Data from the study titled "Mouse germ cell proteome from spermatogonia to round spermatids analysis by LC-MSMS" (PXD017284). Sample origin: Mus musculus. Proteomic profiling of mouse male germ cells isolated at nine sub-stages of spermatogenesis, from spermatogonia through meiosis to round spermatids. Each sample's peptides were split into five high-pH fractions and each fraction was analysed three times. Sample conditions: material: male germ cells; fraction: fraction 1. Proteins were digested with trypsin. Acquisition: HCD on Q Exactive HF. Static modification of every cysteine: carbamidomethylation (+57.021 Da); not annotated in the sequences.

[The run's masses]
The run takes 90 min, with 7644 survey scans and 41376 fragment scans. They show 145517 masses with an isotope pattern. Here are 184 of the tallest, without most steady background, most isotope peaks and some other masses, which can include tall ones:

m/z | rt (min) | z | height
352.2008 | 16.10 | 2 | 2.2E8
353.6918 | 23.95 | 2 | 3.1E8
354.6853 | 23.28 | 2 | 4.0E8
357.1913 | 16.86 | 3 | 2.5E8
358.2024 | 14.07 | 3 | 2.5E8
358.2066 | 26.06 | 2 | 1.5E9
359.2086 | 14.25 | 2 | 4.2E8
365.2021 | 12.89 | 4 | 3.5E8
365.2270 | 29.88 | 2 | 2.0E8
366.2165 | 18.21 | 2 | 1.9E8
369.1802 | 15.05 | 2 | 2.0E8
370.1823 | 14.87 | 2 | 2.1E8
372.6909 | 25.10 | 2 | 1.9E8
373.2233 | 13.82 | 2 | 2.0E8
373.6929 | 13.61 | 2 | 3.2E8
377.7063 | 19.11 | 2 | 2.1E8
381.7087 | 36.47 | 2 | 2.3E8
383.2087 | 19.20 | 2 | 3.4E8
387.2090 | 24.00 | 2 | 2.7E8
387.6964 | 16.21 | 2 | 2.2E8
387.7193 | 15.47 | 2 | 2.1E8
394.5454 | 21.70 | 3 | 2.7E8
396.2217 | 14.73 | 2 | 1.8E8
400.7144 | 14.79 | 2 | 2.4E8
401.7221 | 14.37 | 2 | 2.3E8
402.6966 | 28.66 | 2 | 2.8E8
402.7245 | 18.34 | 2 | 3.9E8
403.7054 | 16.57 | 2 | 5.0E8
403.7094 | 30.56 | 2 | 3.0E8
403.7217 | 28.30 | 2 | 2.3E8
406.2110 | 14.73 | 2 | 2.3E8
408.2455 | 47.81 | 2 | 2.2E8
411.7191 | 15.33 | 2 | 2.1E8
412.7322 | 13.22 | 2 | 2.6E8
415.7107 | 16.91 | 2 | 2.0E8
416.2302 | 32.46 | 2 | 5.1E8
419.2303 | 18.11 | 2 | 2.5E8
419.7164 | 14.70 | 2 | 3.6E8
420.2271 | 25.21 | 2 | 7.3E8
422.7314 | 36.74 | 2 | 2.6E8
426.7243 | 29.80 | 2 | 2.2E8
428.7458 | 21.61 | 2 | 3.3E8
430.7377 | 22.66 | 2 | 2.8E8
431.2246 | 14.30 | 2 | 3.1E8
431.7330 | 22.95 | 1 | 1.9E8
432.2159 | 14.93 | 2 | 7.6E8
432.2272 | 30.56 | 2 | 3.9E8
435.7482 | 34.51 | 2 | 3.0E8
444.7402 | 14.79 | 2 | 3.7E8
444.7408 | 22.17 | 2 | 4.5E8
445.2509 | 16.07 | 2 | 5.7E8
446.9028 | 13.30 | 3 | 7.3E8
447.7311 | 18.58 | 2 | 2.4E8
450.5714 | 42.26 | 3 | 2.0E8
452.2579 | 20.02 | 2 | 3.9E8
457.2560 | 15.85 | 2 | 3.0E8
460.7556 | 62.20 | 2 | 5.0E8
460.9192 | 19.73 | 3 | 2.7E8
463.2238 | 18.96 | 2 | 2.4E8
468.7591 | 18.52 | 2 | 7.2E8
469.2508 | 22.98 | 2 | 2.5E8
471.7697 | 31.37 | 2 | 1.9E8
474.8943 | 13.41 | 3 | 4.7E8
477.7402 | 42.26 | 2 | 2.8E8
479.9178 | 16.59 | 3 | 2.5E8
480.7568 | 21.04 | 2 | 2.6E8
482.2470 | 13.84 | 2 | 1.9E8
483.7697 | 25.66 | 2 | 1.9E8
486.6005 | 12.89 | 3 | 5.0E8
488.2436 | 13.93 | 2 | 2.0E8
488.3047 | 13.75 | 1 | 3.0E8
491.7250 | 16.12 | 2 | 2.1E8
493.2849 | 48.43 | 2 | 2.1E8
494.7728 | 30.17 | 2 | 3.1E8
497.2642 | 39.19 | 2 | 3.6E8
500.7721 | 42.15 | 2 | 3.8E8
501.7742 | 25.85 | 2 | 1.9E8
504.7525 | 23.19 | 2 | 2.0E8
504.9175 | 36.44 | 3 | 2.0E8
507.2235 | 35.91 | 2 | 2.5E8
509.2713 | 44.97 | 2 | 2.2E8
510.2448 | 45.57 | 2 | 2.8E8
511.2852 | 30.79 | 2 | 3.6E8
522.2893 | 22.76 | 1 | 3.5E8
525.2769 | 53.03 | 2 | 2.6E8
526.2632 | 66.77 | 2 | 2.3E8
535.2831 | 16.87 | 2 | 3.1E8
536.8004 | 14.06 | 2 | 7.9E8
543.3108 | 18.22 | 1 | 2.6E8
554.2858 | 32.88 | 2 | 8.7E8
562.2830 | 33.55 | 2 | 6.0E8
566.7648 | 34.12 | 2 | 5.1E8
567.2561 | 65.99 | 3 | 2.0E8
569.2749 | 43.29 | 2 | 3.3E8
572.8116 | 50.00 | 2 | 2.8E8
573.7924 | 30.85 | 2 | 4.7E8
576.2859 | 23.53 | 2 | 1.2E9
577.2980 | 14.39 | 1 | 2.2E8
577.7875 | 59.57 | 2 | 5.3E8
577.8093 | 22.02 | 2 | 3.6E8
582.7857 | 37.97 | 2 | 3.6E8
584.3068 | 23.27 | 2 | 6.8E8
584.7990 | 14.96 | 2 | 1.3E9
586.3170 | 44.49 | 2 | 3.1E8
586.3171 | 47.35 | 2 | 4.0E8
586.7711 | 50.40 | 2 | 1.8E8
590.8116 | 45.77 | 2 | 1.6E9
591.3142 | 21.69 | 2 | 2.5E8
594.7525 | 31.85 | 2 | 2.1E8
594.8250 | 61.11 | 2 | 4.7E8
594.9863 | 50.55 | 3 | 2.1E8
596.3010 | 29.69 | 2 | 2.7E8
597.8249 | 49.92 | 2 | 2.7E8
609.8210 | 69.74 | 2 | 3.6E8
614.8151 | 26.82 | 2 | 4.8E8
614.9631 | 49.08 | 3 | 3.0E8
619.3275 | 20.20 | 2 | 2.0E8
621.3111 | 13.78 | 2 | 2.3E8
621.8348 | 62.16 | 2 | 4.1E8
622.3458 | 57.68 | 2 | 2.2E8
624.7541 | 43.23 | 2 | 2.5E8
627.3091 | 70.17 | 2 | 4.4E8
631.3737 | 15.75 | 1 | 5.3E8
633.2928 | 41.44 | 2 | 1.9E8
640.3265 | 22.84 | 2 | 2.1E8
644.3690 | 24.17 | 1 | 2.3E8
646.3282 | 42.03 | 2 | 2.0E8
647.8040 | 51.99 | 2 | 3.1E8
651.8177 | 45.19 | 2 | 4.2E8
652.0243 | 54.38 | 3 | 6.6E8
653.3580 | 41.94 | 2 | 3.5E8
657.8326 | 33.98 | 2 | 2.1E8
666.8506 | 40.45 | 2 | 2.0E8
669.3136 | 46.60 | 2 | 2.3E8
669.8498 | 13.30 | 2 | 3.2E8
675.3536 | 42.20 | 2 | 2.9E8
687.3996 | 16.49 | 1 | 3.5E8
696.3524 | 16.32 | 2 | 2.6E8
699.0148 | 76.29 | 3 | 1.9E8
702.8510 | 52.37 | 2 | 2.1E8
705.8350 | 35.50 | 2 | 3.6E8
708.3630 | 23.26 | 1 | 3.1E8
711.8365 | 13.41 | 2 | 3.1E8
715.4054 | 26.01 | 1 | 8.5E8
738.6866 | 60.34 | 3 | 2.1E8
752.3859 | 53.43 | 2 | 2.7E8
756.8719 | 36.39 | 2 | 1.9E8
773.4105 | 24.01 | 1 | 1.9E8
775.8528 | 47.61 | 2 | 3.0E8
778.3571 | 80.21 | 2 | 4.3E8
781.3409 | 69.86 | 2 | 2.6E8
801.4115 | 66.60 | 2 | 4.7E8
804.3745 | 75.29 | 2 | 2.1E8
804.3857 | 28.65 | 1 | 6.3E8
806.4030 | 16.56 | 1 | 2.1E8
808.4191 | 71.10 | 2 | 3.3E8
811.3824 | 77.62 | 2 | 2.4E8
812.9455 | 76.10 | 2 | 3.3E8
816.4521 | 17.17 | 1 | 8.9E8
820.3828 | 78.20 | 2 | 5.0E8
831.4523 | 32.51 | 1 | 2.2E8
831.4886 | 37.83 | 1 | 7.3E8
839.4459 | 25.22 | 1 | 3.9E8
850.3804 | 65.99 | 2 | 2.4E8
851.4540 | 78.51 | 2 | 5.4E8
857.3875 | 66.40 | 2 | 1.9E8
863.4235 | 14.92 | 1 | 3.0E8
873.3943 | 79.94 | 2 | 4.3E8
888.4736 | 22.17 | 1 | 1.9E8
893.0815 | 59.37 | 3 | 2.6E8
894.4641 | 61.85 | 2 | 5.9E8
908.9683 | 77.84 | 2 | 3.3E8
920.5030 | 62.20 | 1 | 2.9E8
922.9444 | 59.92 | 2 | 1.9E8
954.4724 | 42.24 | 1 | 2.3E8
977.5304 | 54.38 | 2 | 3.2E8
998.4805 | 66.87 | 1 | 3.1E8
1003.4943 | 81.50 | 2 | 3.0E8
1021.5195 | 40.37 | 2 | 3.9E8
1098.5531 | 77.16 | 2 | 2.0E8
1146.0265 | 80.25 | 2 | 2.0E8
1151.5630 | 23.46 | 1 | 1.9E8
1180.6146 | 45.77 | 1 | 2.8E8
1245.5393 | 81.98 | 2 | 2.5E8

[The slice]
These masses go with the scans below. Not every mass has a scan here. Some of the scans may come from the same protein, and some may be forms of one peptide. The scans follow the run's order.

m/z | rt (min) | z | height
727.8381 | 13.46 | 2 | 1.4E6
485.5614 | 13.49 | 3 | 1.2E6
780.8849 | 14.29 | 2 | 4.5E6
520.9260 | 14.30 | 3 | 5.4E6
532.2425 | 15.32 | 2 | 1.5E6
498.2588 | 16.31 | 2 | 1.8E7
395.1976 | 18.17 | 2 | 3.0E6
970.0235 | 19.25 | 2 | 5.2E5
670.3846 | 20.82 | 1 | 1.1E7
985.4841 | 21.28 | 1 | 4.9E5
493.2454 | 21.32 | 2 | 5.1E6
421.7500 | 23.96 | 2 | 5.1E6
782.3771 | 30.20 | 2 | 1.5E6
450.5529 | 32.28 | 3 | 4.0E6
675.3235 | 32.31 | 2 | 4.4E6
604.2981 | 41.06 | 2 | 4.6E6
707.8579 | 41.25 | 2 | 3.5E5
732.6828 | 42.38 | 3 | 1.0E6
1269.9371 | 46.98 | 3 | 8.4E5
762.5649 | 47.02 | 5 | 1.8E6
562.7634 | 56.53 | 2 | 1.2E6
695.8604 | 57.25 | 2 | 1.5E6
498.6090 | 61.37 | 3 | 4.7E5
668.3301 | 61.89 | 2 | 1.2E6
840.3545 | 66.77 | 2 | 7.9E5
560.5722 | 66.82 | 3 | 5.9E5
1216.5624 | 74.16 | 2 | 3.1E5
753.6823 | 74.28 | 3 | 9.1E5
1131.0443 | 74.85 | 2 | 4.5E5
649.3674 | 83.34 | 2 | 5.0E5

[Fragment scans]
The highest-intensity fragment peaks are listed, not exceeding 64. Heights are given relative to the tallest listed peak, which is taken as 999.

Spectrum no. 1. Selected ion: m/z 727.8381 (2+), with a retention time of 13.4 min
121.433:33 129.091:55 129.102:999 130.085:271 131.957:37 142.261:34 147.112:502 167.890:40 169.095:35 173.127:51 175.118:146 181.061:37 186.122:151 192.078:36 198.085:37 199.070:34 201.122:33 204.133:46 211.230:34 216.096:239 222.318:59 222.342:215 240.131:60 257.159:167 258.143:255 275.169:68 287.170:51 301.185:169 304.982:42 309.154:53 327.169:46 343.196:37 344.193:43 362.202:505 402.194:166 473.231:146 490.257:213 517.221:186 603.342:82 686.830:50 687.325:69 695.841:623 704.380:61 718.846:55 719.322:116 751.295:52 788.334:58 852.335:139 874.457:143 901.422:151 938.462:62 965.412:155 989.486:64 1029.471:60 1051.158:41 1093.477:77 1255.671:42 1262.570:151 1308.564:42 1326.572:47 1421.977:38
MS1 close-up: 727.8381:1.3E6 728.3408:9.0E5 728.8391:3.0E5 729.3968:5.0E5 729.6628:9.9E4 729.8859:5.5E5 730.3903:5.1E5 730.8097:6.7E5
Putative peptide: KGTDDSM(+15.99)TLQSQK
Posterior probability: 99%
Source protein: Histone deacetylase complex subunit SAP18 (Sap18, O55128)
Peaks accounted for: y1-H2O at 129.102 | y1-NH3 at 130.085 | y1 at 147.112 | b2-NH3 at 169.095 | b2 at 186.122 | internal QS-H2O at 198.085 | internal QS at 216.096 | y2-H2O at 257.159 | y2-NH3 at 258.143 | y2 at 275.169 | b3 at 287.170 | internal TLQ at 343.196 | y3-H2O at 344.193 | y3 at 362.202 | b4 at 402.194 | y4-NH3 at 473.231 | y4 at 490.257 | b5 at 517.221 | y5 at 603.342 | p-CH4SO²⁺ at 695.841 | y6 at 704.380 | p-NH3²⁺ at 719.322 | b7 at 751.295 | b8-CH4SO at 788.334 | b8 at 852.335 | y8-CH4SO at 874.457 | b9-CH4SO at 901.422 | y8 at 938.462 | b9 at 965.412 | y9-CH4SO at 989.486 | b10-CH4SO at 1029.471 | b10 at 1093.477 | y12-CH4SO at 1262.570 | b12 at 1308.564 | y12 at 1326.572

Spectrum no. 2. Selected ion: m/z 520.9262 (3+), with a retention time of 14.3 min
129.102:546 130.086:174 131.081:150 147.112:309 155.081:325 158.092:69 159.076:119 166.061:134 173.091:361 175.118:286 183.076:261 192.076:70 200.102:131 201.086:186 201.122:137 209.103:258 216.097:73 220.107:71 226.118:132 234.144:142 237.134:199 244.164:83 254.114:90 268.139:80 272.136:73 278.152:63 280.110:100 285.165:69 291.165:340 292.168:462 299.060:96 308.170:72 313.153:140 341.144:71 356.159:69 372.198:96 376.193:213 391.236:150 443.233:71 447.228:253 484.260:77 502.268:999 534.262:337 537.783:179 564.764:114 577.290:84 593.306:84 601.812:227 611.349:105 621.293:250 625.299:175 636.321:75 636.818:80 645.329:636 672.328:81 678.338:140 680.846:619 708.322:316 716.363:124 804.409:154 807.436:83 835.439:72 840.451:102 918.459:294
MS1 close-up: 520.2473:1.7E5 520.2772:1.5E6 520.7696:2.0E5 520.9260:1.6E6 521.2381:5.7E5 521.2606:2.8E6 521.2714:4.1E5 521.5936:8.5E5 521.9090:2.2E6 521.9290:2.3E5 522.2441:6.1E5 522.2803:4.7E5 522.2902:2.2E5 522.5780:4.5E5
Putative peptide: EAASQRPLSSSASNR
Posterior probability: 99%
Source protein: E3 ubiquitin-protein ligase HECTD1 (Hectd1, Q69ZR2)
Peaks accounted for: internal AS-CO at 131.081 | y1-NH3 at 158.092 | internal AS at 159.076 | a2 at 173.091 | y1 at 175.118 | b2-H2O at 183.076 | b2 at 201.086 | internal LS at 201.122 | internal SQ at 216.097 | b3-H2O at 254.114 | y2-NH3 at 272.136 | internal QR at 285.165 | b6-H2O²⁺ at 313.153 | b4-H2O at 341.144 | internal SQR at 372.198 | y3 at 376.193 | internal ASQR at 443.233 | y4 at 447.228 | y5 at 534.262 | y10²⁺ at 537.783 | y11²⁺ at 601.812 | y6 at 621.293 | b6-H2O at 625.299 | y12-H2O²⁺ at 636.321 | y12-H2O²⁺ 13C at 636.818 | y12²⁺ at 645.329 | y13-NH3²⁺ at 672.328 | y13²⁺ at 680.846 | y7 at 708.322 | y14²⁺ at 716.363 | b8-H2O at 835.439 | y9 at 918.459

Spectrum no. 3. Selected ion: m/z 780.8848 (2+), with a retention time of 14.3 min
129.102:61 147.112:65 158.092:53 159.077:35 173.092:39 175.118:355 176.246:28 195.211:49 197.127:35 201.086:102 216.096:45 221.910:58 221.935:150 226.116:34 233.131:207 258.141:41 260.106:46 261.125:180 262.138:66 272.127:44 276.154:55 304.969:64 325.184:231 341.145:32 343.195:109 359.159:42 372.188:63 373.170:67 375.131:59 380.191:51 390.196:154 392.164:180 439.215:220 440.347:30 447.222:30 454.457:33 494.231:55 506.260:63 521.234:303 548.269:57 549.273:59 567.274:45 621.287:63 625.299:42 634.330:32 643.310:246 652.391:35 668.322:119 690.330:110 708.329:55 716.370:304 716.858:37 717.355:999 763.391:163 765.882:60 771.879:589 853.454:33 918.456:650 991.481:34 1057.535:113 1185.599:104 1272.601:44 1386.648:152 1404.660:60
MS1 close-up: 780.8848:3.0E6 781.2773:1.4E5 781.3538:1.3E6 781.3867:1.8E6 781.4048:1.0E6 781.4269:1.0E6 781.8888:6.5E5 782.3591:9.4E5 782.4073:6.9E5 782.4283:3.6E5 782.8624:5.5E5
Same neutral mass as scan 2, at another charge and at about the same time. The peaks in common include scan 2's b2, y1, y4, y6, y7, y9 and y14²⁺.
Putative peptide: EAASQRPLSSSASNR
Posterior probability: 99%
Source protein: E3 ubiquitin-protein ligase HECTD1 (Hectd1, Q69ZR2)
Peaks accounted for: y1-NH3 at 158.092 | internal AS at 159.077 | a2 at 173.092 | y1 at 175.118 | b2 at 201.086 | internal SQ at 216.096 | b3 at 272.127 | b4-H2O at 341.145 | b4 at 359.159 | y4 at 447.222 | b11-NH3²⁺ at 549.273 | y6 at 621.287 | b6-H2O at 625.299 | b6 at 643.310 | y7-H2O at 690.330 | y7 at 708.329 | y14²⁺ at 716.370 | p-H2O²⁺ at 771.879 | b8 at 853.454 | y9 at 918.456 | y10-NH3 at 1057.535 | b12 at 1185.599 | b13 at 1272.601 | b14 at 1386.648

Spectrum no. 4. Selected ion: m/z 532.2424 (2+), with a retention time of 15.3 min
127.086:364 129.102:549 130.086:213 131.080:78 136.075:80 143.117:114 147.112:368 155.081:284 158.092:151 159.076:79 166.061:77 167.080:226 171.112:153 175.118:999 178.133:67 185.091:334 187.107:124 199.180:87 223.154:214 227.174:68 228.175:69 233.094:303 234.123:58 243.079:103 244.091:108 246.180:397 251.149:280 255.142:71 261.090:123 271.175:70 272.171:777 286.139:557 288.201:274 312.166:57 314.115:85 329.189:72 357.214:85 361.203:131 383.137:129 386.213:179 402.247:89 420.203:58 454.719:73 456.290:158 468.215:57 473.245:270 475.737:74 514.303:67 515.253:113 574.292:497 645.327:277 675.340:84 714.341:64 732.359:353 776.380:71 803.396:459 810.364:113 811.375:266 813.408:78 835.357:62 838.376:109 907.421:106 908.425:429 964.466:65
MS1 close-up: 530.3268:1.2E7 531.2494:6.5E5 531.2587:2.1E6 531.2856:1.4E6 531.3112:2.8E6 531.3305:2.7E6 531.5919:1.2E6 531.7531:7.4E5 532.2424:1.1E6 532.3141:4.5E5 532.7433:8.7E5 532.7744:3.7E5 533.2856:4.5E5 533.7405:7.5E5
Putative peptide: EMASATSGPGR
Posterior probability: 99%
Source protein: Kinesin-like protein KIF22 (Kif22, Q3V300)
Peaks accounted for: y1-NH3 at 158.092 | y1 at 175.118 | a2 at 233.094 | b2-H2O at 243.079 | b2 at 261.090 | y3-NH3 at 312.166 | b3-H2O at 314.115 | y3 at 329.189 | y4 at 386.213 | y5 at 473.245 | y6 at 574.292 | y7 at 645.327 | y8 at 732.359 | y9 at 803.396

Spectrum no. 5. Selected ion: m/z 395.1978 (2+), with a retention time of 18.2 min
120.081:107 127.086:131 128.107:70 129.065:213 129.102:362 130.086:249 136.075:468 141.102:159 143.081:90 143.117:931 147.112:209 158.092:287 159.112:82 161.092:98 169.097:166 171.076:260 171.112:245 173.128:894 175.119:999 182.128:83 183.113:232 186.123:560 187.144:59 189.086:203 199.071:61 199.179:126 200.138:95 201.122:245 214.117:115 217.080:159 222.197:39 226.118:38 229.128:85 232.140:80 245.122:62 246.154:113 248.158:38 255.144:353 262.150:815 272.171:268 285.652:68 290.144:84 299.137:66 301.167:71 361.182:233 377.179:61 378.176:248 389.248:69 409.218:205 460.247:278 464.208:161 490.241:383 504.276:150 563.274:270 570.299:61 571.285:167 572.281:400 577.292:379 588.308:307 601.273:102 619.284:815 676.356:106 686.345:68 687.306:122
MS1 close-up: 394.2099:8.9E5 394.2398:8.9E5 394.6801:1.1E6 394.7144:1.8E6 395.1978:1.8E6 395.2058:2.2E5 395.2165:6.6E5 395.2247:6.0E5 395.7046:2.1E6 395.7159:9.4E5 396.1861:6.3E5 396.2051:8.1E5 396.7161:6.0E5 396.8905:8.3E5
Putative peptide: AVESMPR
Posterior probability: 90%
Source protein: E3 ubiquitin-protein ligase HECTD1 (Hectd1, Q69ZR2)
Peaks accounted for: a2 at 143.117 | y1-NH3 at 158.092 | b2 at 171.112 | y1 at 175.119 | y2-NH3 at 255.144 | y2 at 272.171 | y4 at 490.241 | y5-H2O at 601.273 | y5 at 619.284

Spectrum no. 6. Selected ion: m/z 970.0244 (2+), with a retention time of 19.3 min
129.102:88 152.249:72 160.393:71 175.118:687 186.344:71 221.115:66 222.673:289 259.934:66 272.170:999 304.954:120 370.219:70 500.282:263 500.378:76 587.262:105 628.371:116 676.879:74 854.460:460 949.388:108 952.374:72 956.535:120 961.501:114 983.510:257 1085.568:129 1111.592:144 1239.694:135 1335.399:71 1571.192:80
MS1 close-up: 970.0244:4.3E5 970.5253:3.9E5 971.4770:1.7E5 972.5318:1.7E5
Putative peptide: VTQEEIKKEPEKPIDR
Posterior probability: 99%
Source protein: Histone deacetylase complex subunit SAP18 (Sap18, O55128)
Peaks accounted for: y1 at 175.118 | y4 at 500.282 | b5 at 587.262 | y5 at 628.371 | y11²⁺ at 676.879 | y7 at 854.460 | b8 at 956.535 | p-NH3²⁺ at 961.501 | y8 at 983.510 | b9 at 1085.568 | y9 at 1111.592 | y10 at 1239.694

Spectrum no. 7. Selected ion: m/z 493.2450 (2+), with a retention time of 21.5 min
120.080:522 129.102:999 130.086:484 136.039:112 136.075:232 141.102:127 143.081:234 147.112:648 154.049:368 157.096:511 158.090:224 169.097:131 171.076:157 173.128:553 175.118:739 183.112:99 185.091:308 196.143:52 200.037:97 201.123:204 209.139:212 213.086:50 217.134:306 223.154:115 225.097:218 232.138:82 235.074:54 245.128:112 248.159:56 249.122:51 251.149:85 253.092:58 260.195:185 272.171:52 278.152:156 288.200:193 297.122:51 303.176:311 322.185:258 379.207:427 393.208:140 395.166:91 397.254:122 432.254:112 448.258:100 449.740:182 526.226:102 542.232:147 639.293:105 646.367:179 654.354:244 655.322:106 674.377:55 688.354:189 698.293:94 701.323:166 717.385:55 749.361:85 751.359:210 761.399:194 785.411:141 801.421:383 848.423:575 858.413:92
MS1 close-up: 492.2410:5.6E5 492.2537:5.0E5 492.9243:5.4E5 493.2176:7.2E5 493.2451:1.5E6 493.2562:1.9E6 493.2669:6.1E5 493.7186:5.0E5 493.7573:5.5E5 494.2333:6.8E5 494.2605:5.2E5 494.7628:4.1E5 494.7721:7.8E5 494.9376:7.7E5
Putative peptide: HSDNIMIR
Posterior probability: 98%
Source protein: Phosphatidylinositol 4,5-bisphosphate 3-kinase catalytic subunit delta isoform (Pik3cd, O35904)
Peaks accounted for: y1-NH3 at 158.090 | y1 at 175.118 | b2 at 225.097 | y2 at 288.200 | y5 at 646.367 | b6 at 698.293 | y6 at 761.399 | y7 at 848.423

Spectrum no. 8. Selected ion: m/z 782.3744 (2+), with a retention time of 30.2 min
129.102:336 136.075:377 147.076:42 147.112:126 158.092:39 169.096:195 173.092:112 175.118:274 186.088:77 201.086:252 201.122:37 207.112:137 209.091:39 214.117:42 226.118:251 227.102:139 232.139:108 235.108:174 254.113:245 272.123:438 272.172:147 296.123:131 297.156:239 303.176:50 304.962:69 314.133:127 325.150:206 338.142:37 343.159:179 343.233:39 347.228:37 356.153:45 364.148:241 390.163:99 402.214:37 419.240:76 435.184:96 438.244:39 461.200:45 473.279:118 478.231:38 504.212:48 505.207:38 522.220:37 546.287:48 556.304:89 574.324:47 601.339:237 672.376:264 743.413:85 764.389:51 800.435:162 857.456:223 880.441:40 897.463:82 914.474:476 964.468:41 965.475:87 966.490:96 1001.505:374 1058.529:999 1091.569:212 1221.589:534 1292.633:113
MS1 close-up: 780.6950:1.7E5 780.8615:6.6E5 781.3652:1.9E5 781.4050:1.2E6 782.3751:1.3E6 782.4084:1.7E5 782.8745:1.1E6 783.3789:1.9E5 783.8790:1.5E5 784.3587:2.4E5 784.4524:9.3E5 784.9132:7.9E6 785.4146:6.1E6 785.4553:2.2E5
Putative peptide: EAAAYGSGGGAAGAGLAGR
Posterior probability: 99%
Source protein: Transcription factor GATA-4 (Gata4, Q08369)
Peaks accounted for: imm(Y) at 136.075 | y1-NH3 at 158.092 | a2 at 173.092 | y1 at 175.118 | internal GGA at 186.088 | b2 at 201.086 | internal AY-CO at 207.112 | internal AAA at 214.117 | y2 at 232.139 | internal AY at 235.108 | b3-H2O at 254.113 | b3 at 272.123 | y3 at 303.176 | b4-H2O at 325.150 | b4 at 343.159 | y5 at 473.279 | y7 at 601.339 | y8 at 672.376 | y9 at 743.413 | y10 at 800.435 | y11 at 857.456 | y12 at 914.474 | y13 at 1001.505 | y14 at 1058.529 | y15 at 1221.589 | y16 at 1292.633

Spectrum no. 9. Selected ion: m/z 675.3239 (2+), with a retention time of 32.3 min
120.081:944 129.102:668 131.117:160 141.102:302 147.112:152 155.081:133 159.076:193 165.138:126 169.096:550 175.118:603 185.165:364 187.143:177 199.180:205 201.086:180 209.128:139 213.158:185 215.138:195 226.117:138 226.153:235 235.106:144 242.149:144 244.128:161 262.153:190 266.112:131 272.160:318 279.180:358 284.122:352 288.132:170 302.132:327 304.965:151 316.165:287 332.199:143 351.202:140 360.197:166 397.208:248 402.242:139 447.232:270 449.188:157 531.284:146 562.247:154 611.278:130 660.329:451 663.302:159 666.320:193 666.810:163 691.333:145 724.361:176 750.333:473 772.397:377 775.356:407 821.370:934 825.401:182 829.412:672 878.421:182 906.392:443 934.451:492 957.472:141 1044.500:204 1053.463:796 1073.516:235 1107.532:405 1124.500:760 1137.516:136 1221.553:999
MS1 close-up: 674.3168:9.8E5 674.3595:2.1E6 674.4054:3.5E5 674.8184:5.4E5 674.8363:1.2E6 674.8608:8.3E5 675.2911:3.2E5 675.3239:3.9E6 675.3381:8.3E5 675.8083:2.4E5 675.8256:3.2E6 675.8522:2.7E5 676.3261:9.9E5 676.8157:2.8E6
Putative peptide: KPAFMDEEVQR
Posterior probability: 99%
Source protein: Small ribosomal subunit protein mS22 (Mrps22, Q9CXW2)
Peaks accounted for: imm(F) at 120.081 | y1 at 175.118 | b2-NH3 at 209.128 | b2 at 226.153 | b3-H2O at 279.180 | internal PAF at 316.165 | y3 at 402.242 | y4 at 531.284 | y10²⁺ at 611.278 | y5 at 660.329 | p-H2O²⁺ at 666.320 | p-NH3²⁺ at 666.810 | y6 at 775.356 | y7 at 906.392 | y8 at 1053.463 | y9 at 1124.500 | y10 at 1221.553

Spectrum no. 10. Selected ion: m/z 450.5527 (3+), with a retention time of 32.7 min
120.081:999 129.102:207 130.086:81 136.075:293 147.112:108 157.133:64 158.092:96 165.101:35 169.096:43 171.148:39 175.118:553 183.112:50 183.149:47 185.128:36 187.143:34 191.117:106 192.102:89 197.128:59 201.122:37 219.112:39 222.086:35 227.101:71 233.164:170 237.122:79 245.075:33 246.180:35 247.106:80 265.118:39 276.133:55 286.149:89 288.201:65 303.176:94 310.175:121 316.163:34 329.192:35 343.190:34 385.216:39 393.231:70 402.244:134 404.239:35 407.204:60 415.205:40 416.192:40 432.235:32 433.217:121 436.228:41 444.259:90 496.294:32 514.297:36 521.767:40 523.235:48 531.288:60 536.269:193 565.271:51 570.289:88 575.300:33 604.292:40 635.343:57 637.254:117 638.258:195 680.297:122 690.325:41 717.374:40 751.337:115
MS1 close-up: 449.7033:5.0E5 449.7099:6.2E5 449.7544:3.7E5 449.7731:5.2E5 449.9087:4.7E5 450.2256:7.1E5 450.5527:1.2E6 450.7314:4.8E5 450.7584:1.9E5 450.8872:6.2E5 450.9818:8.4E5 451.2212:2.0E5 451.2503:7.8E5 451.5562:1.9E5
The same neutral mass as scan 9, in a different charge state and at about the same time. The peaks in common include scan 9's y1, y3 and y4.
Putative peptide: KPAFMDEEVQR
Posterior probability: 99%
Source protein: Small ribosomal subunit protein mS22 (Mrps22, Q9CXW2)
Peaks accounted for: imm(F) at 120.081 | y1-NH3 at 158.092 | y1 at 175.118 | y2-NH3 at 286.149 | y2 at 303.176 | internal PAF at 316.163 | y3-NH3 at 385.216 | y3 at 402.244 | b4 at 444.259 | y4 at 531.288 | b5 at 575.300 | b6 at 690.325

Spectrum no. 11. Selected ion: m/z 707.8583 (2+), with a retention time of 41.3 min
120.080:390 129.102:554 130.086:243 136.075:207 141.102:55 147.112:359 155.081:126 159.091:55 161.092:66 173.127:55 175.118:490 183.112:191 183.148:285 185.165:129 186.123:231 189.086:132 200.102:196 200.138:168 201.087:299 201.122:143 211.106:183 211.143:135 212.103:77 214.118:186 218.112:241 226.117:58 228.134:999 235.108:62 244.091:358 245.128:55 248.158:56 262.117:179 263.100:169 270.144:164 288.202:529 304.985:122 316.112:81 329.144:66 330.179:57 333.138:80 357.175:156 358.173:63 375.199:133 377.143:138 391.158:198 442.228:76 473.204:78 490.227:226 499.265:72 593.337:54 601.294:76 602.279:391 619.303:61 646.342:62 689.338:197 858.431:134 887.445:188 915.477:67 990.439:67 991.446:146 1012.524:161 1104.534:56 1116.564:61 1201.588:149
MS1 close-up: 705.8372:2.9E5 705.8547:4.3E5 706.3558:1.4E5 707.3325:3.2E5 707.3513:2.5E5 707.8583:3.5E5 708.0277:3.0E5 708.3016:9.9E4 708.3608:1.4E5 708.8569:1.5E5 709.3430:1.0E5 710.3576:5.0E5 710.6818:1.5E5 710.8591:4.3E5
Putative peptide: TSVNPSLLPQDDK at M+1
Posterior probability: 65%
Runners-up: TSVN(+0.98)PSLLPQDDK [10%]; something unlisted [25%]
Deamidation and a 13C precursor both add about 1 Da.
Source protein: Centrosomal protein of 162 kDa (Cep162, Q6ZQ06), if the peptide is right
Peaks accounted for (best match): y1-H2O at 129.102 | y1-NH3 at 130.086 | y1 at 147.112 | a2 at 161.092 | b2 at 189.086 | b3-H2O at 270.144 | y5 at 602.279 | y8 at 915.477 | y9 at 1012.524

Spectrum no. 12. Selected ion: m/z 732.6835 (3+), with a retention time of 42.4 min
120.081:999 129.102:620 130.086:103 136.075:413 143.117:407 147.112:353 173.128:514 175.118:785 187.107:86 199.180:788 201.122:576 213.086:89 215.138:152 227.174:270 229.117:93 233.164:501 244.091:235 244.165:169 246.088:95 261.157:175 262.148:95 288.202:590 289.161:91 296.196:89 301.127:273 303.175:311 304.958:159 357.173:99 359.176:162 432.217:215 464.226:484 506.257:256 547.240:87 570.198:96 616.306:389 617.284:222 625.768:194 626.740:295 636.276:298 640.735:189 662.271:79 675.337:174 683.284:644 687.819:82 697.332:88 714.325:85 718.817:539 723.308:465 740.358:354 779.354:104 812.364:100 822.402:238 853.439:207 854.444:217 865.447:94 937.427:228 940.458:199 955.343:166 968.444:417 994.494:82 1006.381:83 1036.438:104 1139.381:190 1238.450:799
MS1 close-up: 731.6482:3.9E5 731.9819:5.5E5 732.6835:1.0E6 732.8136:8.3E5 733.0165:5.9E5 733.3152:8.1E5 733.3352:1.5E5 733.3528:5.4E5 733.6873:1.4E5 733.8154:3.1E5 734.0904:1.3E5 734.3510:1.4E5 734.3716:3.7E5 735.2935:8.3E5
Putative peptide: FLGLYRDEHQDFKDEQR
Posterior probability: 99%
Source protein: Small ribosomal subunit protein mS33 (Mrps33, Q9D2R8)
Peaks accounted for: imm(F) at 120.081 | imm(Y) at 136.075 | y1 at 175.118 | a2 at 233.164 | b2 at 261.157 | y2 at 303.175 | y3 at 432.217 | y4 at 547.240 | y5 at 675.337 | b11²⁺ at 687.819 | y6 at 822.402 | b7 at 865.447 | y7 at 937.427 | y15²⁺ at 968.444 | b8 at 994.494

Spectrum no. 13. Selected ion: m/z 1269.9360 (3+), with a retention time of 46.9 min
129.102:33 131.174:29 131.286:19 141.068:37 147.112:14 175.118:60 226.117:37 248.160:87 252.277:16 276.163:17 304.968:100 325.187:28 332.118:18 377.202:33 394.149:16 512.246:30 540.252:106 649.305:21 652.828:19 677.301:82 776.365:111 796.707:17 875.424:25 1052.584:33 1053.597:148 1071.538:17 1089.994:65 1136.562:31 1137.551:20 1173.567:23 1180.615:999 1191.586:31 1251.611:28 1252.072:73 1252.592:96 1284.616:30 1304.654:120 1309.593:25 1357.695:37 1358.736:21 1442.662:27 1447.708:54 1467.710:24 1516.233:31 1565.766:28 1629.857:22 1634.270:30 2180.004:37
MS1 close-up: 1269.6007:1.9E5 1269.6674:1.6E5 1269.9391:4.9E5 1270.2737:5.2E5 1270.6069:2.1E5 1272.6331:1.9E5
Putative peptide: SDVTHHVVTSQLPQVPSGAGSRPVGEQEEEEYETK at M+1
Posterior probability: 90%
Source protein: E3 ubiquitin-protein ligase HECTD1 (Hectd1, Q69ZR2)
Peaks accounted for: y1-H2O at 129.102 | y1 at 147.112 | y2 at 248.160 | internal PQV at 325.187 | y3 at 377.202 | a6 at 649.305 | b12²⁺ at 652.828 | b6 at 677.301 | b7 at 776.365 | b8 at 875.424 | y20²⁺ at 1089.994 | b11-H2O at 1173.567 | b11 at 1191.586 | y23²⁺ at 1252.072 | b12 at 1304.654 | y28²⁺ at 1516.233 | y29²⁺ at 1565.766 | b31²⁺ at 1634.270

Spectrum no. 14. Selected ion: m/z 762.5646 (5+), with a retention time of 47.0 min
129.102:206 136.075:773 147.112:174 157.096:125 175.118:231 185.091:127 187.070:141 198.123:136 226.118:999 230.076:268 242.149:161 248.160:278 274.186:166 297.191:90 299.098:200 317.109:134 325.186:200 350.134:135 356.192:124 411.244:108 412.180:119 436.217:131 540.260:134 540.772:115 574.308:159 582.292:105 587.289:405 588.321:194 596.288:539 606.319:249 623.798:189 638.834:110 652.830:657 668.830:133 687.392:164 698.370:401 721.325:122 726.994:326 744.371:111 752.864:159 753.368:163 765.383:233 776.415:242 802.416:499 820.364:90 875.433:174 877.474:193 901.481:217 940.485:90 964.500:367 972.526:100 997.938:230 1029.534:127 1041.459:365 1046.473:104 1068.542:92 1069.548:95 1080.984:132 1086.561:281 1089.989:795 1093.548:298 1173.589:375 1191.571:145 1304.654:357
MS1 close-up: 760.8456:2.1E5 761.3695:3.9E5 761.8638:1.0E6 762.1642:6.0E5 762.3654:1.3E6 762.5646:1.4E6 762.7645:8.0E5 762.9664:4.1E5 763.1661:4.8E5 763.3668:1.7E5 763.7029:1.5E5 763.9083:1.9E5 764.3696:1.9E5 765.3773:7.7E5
Putative peptide: SDVTHHVVTSQLPQVPSGAGSRPVGEQEEEEYETK at M+2
Posterior probability: 90%
Source protein: E3 ubiquitin-protein ligase HECTD1 (Hectd1, Q69ZR2)
Peaks accounted for: y1-H2O at 129.102 | imm(Y) at 136.075 | y1 at 147.112 | y2 at 248.160 | internal PQV at 325.186 | y4 at 540.260 | b11-H2O²⁺ at 587.289 | b11²⁺ at 596.288 | b12²⁺ at 652.830 | y20³⁺ at 726.994 | b14²⁺ at 765.383 | b8 at 875.433 | y18²⁺ at 997.938 | y19²⁺ at 1041.459 | y20-H2O²⁺ at 1080.984 | y20²⁺ at 1089.989 | b11 at 1191.571 | b12 at 1304.654

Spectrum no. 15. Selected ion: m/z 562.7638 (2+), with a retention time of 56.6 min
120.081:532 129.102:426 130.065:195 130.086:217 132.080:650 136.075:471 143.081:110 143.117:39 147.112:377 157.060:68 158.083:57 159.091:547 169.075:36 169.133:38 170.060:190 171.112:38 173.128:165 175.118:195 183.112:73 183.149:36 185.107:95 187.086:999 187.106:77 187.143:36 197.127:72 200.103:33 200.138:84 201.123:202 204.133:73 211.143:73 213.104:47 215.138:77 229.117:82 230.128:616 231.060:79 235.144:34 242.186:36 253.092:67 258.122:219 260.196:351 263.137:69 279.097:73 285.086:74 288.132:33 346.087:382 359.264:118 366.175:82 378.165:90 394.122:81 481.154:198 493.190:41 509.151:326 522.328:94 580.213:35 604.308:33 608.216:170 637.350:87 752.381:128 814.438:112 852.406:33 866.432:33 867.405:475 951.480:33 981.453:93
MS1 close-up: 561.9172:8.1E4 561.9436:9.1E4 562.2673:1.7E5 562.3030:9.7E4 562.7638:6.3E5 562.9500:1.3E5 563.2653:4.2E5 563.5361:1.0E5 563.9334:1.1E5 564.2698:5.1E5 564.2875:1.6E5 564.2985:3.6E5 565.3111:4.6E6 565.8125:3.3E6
Putative peptide: AWDDDYVLK
Posterior probability: 99%
Source protein: E3 ubiquitin-protein ligase HECTD1 (Hectd1, Q69ZR2)
Peaks accounted for: y1-H2O at 129.102 | y1-NH3 at 130.086 | imm(Y) at 136.075 | y1 at 147.112 | imm(W) at 159.091 | a2 at 230.128 | y2-H2O at 242.186 | b2 at 258.122 | y2 at 260.196 | internal DDD at 346.087 | y3 at 359.264 | internal DYV at 378.165 | internal DDY at 394.122 | internal DDYV at 493.190 | internal DDDY at 509.151 | y4 at 522.328 | y5 at 637.350 | y6 at 752.381 | y7 at 867.405

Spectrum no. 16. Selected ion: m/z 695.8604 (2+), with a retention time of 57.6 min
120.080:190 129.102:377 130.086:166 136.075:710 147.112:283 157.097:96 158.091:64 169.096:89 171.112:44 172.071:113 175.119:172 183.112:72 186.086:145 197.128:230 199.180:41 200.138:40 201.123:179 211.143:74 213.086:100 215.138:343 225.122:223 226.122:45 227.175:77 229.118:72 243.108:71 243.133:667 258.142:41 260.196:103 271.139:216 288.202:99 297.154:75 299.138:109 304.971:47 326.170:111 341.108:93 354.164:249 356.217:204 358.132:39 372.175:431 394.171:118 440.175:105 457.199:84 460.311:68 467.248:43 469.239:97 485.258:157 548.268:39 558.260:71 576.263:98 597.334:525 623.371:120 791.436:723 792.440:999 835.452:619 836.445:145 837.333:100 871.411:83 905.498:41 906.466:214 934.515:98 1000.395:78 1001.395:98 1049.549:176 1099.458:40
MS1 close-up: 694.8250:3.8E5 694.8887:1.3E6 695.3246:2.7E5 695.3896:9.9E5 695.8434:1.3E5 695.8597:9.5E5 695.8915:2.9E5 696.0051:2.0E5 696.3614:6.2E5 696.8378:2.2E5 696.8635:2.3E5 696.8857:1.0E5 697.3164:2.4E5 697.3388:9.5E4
Putative peptide: VGNADVPDYSLLK
Posterior probability: 99%
Source protein: Host cell factor 2 (Hcfc2, Q9D968)
Peaks accounted for: a2 at 129.102 | y1-NH3 at 130.086 | imm(Y) at 136.075 | y1 at 147.112 | b2 at 157.097 | internal GNA at 243.108 | y2 at 260.196 | b3 at 271.139 | internal GNAD at 358.132 | b5-NH3 at 440.175 | b5 at 457.199 | y4 at 460.311 | internal PDYSL at 576.263 | y5 at 623.371 | y7 at 835.452 | y8 at 934.515 | y9 at 1049.549

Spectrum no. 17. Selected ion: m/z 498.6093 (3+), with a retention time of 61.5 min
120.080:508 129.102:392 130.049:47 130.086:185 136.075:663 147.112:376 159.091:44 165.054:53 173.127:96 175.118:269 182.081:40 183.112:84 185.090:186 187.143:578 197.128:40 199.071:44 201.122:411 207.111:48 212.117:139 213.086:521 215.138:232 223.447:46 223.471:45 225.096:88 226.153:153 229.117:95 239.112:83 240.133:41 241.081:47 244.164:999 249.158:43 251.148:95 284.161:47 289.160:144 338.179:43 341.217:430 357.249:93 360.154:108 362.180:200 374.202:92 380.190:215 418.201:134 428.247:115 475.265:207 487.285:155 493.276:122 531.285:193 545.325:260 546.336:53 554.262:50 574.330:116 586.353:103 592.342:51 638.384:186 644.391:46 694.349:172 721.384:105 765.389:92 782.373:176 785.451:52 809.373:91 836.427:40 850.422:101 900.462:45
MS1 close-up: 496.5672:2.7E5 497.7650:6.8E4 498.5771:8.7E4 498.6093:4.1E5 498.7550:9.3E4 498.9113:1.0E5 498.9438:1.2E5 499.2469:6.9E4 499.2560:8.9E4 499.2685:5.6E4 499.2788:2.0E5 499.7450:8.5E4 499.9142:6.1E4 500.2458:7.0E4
Putative peptide: ELHLVEEVSTLPK
Posterior probability: 99%
Source protein: PDZ domain-containing protein 8 (Pdzd8, B9EJ80)
Peaks accounted for: y1-H2O at 129.102 | y1-NH3 at 130.086 | y1 at 147.112 | a2 at 215.138 | y2-H2O at 226.153 | y2 at 244.164 | y3 at 357.249 | b3-H2O at 362.180 | b3 at 380.190 | b4-H2O at 475.265 | b4 at 493.276 | y5 at 545.325 | b5-H2O at 574.330 | b5 at 592.342 | y6 at 644.391 | b6 at 721.384 | b7 at 850.422

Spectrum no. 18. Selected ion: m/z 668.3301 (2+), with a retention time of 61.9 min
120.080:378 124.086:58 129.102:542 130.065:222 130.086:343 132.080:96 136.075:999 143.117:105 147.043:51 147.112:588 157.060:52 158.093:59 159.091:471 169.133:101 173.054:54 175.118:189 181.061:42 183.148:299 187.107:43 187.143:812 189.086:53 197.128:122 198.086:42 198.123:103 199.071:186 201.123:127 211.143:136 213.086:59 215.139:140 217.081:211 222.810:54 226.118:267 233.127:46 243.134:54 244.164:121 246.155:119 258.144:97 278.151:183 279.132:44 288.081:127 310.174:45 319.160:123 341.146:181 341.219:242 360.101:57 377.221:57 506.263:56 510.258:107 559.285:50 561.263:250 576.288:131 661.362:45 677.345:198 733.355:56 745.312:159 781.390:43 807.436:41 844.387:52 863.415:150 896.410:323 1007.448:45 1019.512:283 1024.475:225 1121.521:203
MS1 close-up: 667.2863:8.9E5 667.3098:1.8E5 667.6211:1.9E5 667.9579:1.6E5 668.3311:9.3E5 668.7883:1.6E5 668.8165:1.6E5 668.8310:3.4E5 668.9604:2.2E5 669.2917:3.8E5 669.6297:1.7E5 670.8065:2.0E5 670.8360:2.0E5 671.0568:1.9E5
Putative peptide: TLPQDFQEVMK
Posterior probability: 99%
Source protein: SCAN domain containing 3 (Zbed5, B2RPU8)
Peaks accounted for: imm(F) at 120.080 | y1-H2O at 129.102 | y1-NH3 at 130.086 | y1 at 147.112 | a2 at 187.143 | b2-H2O at 197.128 | b2 at 215.139 | y2 at 278.151 | internal PQD at 341.146 | y3 at 377.221 | y4 at 506.263 | y9²⁺ at 561.263 | internal PQDFQE at 745.312 | y6 at 781.390 | y7 at 896.410 | y8-NH3 at 1007.448 | y8 at 1024.475 | y9 at 1121.521

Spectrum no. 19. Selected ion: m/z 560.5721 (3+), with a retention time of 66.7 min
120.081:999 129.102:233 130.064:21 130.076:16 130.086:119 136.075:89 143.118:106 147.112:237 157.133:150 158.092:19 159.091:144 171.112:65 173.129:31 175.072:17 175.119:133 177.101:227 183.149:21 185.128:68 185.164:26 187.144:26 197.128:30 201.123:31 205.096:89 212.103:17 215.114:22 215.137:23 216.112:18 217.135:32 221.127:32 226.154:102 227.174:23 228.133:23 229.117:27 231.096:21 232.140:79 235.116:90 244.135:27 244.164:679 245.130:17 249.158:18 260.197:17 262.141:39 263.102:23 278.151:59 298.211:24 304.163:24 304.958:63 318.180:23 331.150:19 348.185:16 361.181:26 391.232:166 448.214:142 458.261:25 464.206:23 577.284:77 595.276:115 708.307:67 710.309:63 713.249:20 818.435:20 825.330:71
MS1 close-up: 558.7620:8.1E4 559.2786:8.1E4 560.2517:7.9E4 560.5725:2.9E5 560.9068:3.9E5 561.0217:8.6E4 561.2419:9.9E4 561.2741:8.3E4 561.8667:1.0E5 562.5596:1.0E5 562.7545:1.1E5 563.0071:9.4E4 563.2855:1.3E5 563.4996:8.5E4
Putative peptide: HPNLDMFDDFSEGR
Posterior probability: 99%
Source protein: Transcription factor GATA-4 (Gata4, Q08369)
Peaks accounted for: imm(F) at 120.081 | y1-NH3 at 158.092 | y1 at 175.119 | y2-NH3 at 215.114 | y2 at 232.140 | b2 at 235.116 | b3-H2O at 331.150 | y3 at 361.181 | y4 at 448.214 | b5 at 577.284 | y5 at 595.276 | b6 at 708.307 | y6 at 710.309 | y7 at 825.330

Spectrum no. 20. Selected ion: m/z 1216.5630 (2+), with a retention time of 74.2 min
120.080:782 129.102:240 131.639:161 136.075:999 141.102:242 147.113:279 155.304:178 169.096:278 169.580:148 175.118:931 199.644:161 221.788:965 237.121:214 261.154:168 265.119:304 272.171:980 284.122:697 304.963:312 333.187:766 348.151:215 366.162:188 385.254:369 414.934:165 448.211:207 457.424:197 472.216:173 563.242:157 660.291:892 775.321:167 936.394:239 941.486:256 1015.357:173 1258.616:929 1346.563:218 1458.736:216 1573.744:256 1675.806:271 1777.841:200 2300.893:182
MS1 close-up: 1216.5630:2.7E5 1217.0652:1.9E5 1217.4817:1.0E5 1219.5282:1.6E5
Putative peptide: TYTMGTGFDTVTSEEEQGIIPR
Posterior probability: 90%
Source protein: Kinesin-like protein KIF21B (Kif21b, Q9QXL1)
Peaks accounted for: imm(F) at 120.080 | imm(Y) at 136.075 | y1 at 175.118 | a2 at 237.121 | b2 at 265.119 | y2 at 272.171 | b3-H2O at 348.151 | b3 at 366.162 | y3 at 385.254 | y8 at 941.486 | y11 at 1258.616 | y13 at 1458.736 | y14 at 1573.744 | y16 at 1777.841

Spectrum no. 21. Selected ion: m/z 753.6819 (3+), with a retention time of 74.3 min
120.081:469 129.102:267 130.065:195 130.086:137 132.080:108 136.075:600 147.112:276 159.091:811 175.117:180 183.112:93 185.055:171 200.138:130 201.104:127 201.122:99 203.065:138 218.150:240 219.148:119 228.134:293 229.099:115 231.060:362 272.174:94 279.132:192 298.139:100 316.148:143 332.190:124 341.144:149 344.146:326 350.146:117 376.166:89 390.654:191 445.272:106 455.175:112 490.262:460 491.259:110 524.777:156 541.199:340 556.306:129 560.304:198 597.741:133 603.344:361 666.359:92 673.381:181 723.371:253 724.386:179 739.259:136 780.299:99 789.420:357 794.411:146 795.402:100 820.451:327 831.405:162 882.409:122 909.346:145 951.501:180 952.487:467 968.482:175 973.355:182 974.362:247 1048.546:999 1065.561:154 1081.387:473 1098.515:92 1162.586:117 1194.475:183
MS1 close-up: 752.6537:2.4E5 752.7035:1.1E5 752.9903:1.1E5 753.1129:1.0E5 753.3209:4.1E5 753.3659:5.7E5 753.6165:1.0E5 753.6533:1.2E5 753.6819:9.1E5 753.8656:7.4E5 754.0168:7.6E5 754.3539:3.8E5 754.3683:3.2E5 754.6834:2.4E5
Putative peptide: HQHDFDEN(+0.98)GIIYWIGTNAK
Posterior probability: 95%
Source protein: E3 ubiquitin-protein ligase HECTD1 (Hectd1, Q69ZR2)
Peaks accounted for: imm(F) at 120.081 | y1-H2O at 129.102 | y1-NH3 at 130.086 | imm(Y) at 136.075 | y1 at 147.112 | imm(W) at 159.091 | y2-H2O at 200.138 | y2-NH3 at 201.122 | y2 at 218.150 | y3 at 332.190 | internal YW at 350.146 | b6²⁺ at 390.654 | b7²⁺ at 455.175 | y5 at 490.262 | y9-NH3²⁺ at 524.777 | b9²⁺ at 541.199 | b10²⁺ at 597.741 | y6 at 603.344 | b6 at 780.299 | y7 at 789.420 | b7 at 909.346 | y8 at 952.487 | y9-NH3 at 1048.546 | y9 at 1065.561 | b9 at 1081.387 | b10 at 1194.475

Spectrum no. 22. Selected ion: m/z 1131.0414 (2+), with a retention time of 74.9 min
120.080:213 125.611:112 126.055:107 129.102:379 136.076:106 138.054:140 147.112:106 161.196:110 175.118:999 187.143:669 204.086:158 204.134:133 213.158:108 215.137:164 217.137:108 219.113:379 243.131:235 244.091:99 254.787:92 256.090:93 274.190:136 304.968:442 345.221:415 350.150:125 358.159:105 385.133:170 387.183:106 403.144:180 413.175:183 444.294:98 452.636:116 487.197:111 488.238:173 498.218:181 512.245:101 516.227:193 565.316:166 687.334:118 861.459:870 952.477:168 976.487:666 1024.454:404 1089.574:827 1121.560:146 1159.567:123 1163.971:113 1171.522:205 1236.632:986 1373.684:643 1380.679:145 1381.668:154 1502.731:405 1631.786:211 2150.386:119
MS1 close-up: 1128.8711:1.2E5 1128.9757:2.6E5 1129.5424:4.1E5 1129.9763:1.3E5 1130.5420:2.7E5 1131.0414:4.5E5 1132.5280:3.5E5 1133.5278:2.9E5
Putative peptide: IEDSALEEHFLDCGSIVAVR at M+1
Posterior probability: 99%
Source protein: RNA-binding protein 34 (Rbm34, Q8C5L7)
Peaks accounted for: imm(F) at 120.080 | y1 at 175.118 | internal IV at 213.158 | a2 at 215.137 | b2 at 243.131 | y2 at 274.190 | y3 at 345.221 | b3 at 358.159 | internal DSAL at 387.183 | internal EDSA at 403.144 | y4 at 444.294 | b5-H2O at 498.218 | b5 at 516.227 | y8 at 861.459 | y9 at 976.487 | b9 at 1024.454 | y10 at 1089.574 | p-H2O²⁺ at 1121.560 | b10 at 1171.522 | y11 at 1236.632 | y12 at 1373.684 | y13 at 1502.731 | y14 at 1631.786

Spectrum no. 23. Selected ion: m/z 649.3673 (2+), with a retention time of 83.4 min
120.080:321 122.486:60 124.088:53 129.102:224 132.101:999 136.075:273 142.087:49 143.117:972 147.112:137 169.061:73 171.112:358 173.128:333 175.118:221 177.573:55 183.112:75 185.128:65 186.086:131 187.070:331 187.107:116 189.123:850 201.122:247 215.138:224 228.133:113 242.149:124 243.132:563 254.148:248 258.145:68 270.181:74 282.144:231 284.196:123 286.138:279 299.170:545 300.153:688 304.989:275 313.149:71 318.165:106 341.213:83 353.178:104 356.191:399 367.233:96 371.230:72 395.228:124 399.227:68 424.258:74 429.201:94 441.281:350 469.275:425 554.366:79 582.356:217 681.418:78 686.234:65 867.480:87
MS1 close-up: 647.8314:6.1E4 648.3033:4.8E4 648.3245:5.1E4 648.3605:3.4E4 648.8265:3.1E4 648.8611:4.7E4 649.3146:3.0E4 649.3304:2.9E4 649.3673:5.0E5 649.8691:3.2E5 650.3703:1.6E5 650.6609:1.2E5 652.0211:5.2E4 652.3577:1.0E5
Putative peptide: AVQGLIVGEIEGL
Posterior probability: 99%
Source protein: HDGF like 1 (Hdgfl1, Q2VPR5)
Peaks accounted for: y1 at 132.101 | a2 at 143.117 | internal GE-H2O at 169.061 | b2 at 171.112 | internal QG at 186.086 | internal GE at 187.070 | y2 at 189.123 | internal EI-CO at 215.138 | internal VQ at 228.133 | internal EI at 243.132 | internal IVG at 270.181 | b3-NH3 at 282.144 | internal GLI at 284.196 | internal VGE at 286.138 | b3 at 299.170 | y3-H2O at 300.153 | y3 at 318.165 | b4 at 356.191 | a5 at 441.281 | b5 at 469.275 | a6 at 554.366 | b6 at 582.356

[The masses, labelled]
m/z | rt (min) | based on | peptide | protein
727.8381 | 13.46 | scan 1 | KGTDDSM(+15.99)TLQSQK | Sap18
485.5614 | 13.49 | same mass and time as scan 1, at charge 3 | KGTDDSM(+15.99)TLQSQK | Sap18
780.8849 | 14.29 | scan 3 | EAASQRPLSSSASNR | Hectd1
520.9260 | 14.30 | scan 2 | EAASQRPLSSSASNR | Hectd1
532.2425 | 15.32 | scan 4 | EMASATSGPGR | Kif22
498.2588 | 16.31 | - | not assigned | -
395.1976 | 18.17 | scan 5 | AVESMPR | Hectd1
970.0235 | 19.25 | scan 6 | VTQEEIKKEPEKPIDR | Sap18
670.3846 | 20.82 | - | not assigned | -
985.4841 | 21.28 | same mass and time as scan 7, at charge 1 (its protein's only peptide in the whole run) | HSDNIMIR | Pik3cd (rests on one peptide)
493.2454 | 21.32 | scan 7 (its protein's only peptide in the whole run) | HSDNIMIR | Pik3cd (rests on one peptide)
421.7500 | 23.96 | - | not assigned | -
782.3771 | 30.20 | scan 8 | EAAAYGSGGGAAGAGLAGR | Gata4
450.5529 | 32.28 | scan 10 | KPAFMDEEVQR | Mrps22
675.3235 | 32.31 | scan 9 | KPAFMDEEVQR | Mrps22
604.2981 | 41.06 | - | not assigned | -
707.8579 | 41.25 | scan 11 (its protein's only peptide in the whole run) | TSVNPSLLPQDDK at M+1 (uncertain) | Cep162, if the peptide is right (rests on one peptide)
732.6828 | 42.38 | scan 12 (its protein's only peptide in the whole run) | FLGLYRDEHQDFKDEQR | Mrps33 (rests on one peptide)
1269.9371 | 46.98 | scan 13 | SDVTHHVVTSQLPQVPSGAGSRPVGEQEEEEYETK at M+1 | Hectd1
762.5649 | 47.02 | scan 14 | SDVTHHVVTSQLPQVPSGAGSRPVGEQEEEEYETK at M+2 | Hectd1
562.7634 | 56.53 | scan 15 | AWDDDYVLK | Hectd1
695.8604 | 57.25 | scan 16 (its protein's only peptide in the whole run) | VGNADVPDYSLLK | Hcfc2 (rests on one peptide)
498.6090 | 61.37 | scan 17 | ELHLVEEVSTLPK | Pdzd8
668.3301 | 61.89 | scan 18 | TLPQDFQEVMK | Zbed5
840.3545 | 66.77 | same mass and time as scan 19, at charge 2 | HPNLDMFDDFSEGR | Gata4
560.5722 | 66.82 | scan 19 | HPNLDMFDDFSEGR | Gata4
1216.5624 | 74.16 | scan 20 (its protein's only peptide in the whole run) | TYTMGTGFDTVTSEEEQGIIPR | Kif21b (rests on one peptide)
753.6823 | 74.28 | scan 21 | HQHDFDEN(+0.98)GIIYWIGTNAK | Hectd1
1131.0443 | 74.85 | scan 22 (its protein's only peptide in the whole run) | IEDSALEEHFLDCGSIVAVR at M+1 | Rbm34 (rests on one peptide)
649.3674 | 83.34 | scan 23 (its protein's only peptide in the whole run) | AVQGLIVGEIEGL | Hdgfl1 (rests on one peptide)

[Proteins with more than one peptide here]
- Scans 1 and 6: 2 peptides of Histone deacetylase complex subunit SAP18 (Sap18, O55128). These scans cover residues 7-22 and 114-126 of its 153 residues.
- Scans 2, 3, 5, 13, 14, 15 and 21: 5 peptides of E3 ubiquitin-protein ligase HECTD1 (Hectd1, Q69ZR2). These scans cover residues 848-854, 1072-1090, 1506-1520, 1725-1759 and 1765-1773 of its 2618 residues.
- Scans 8 and 19: 2 peptides of Transcription factor GATA-4 (Gata4, Q08369). These scans cover residues 128-146 and 201-214 of its 441 residues.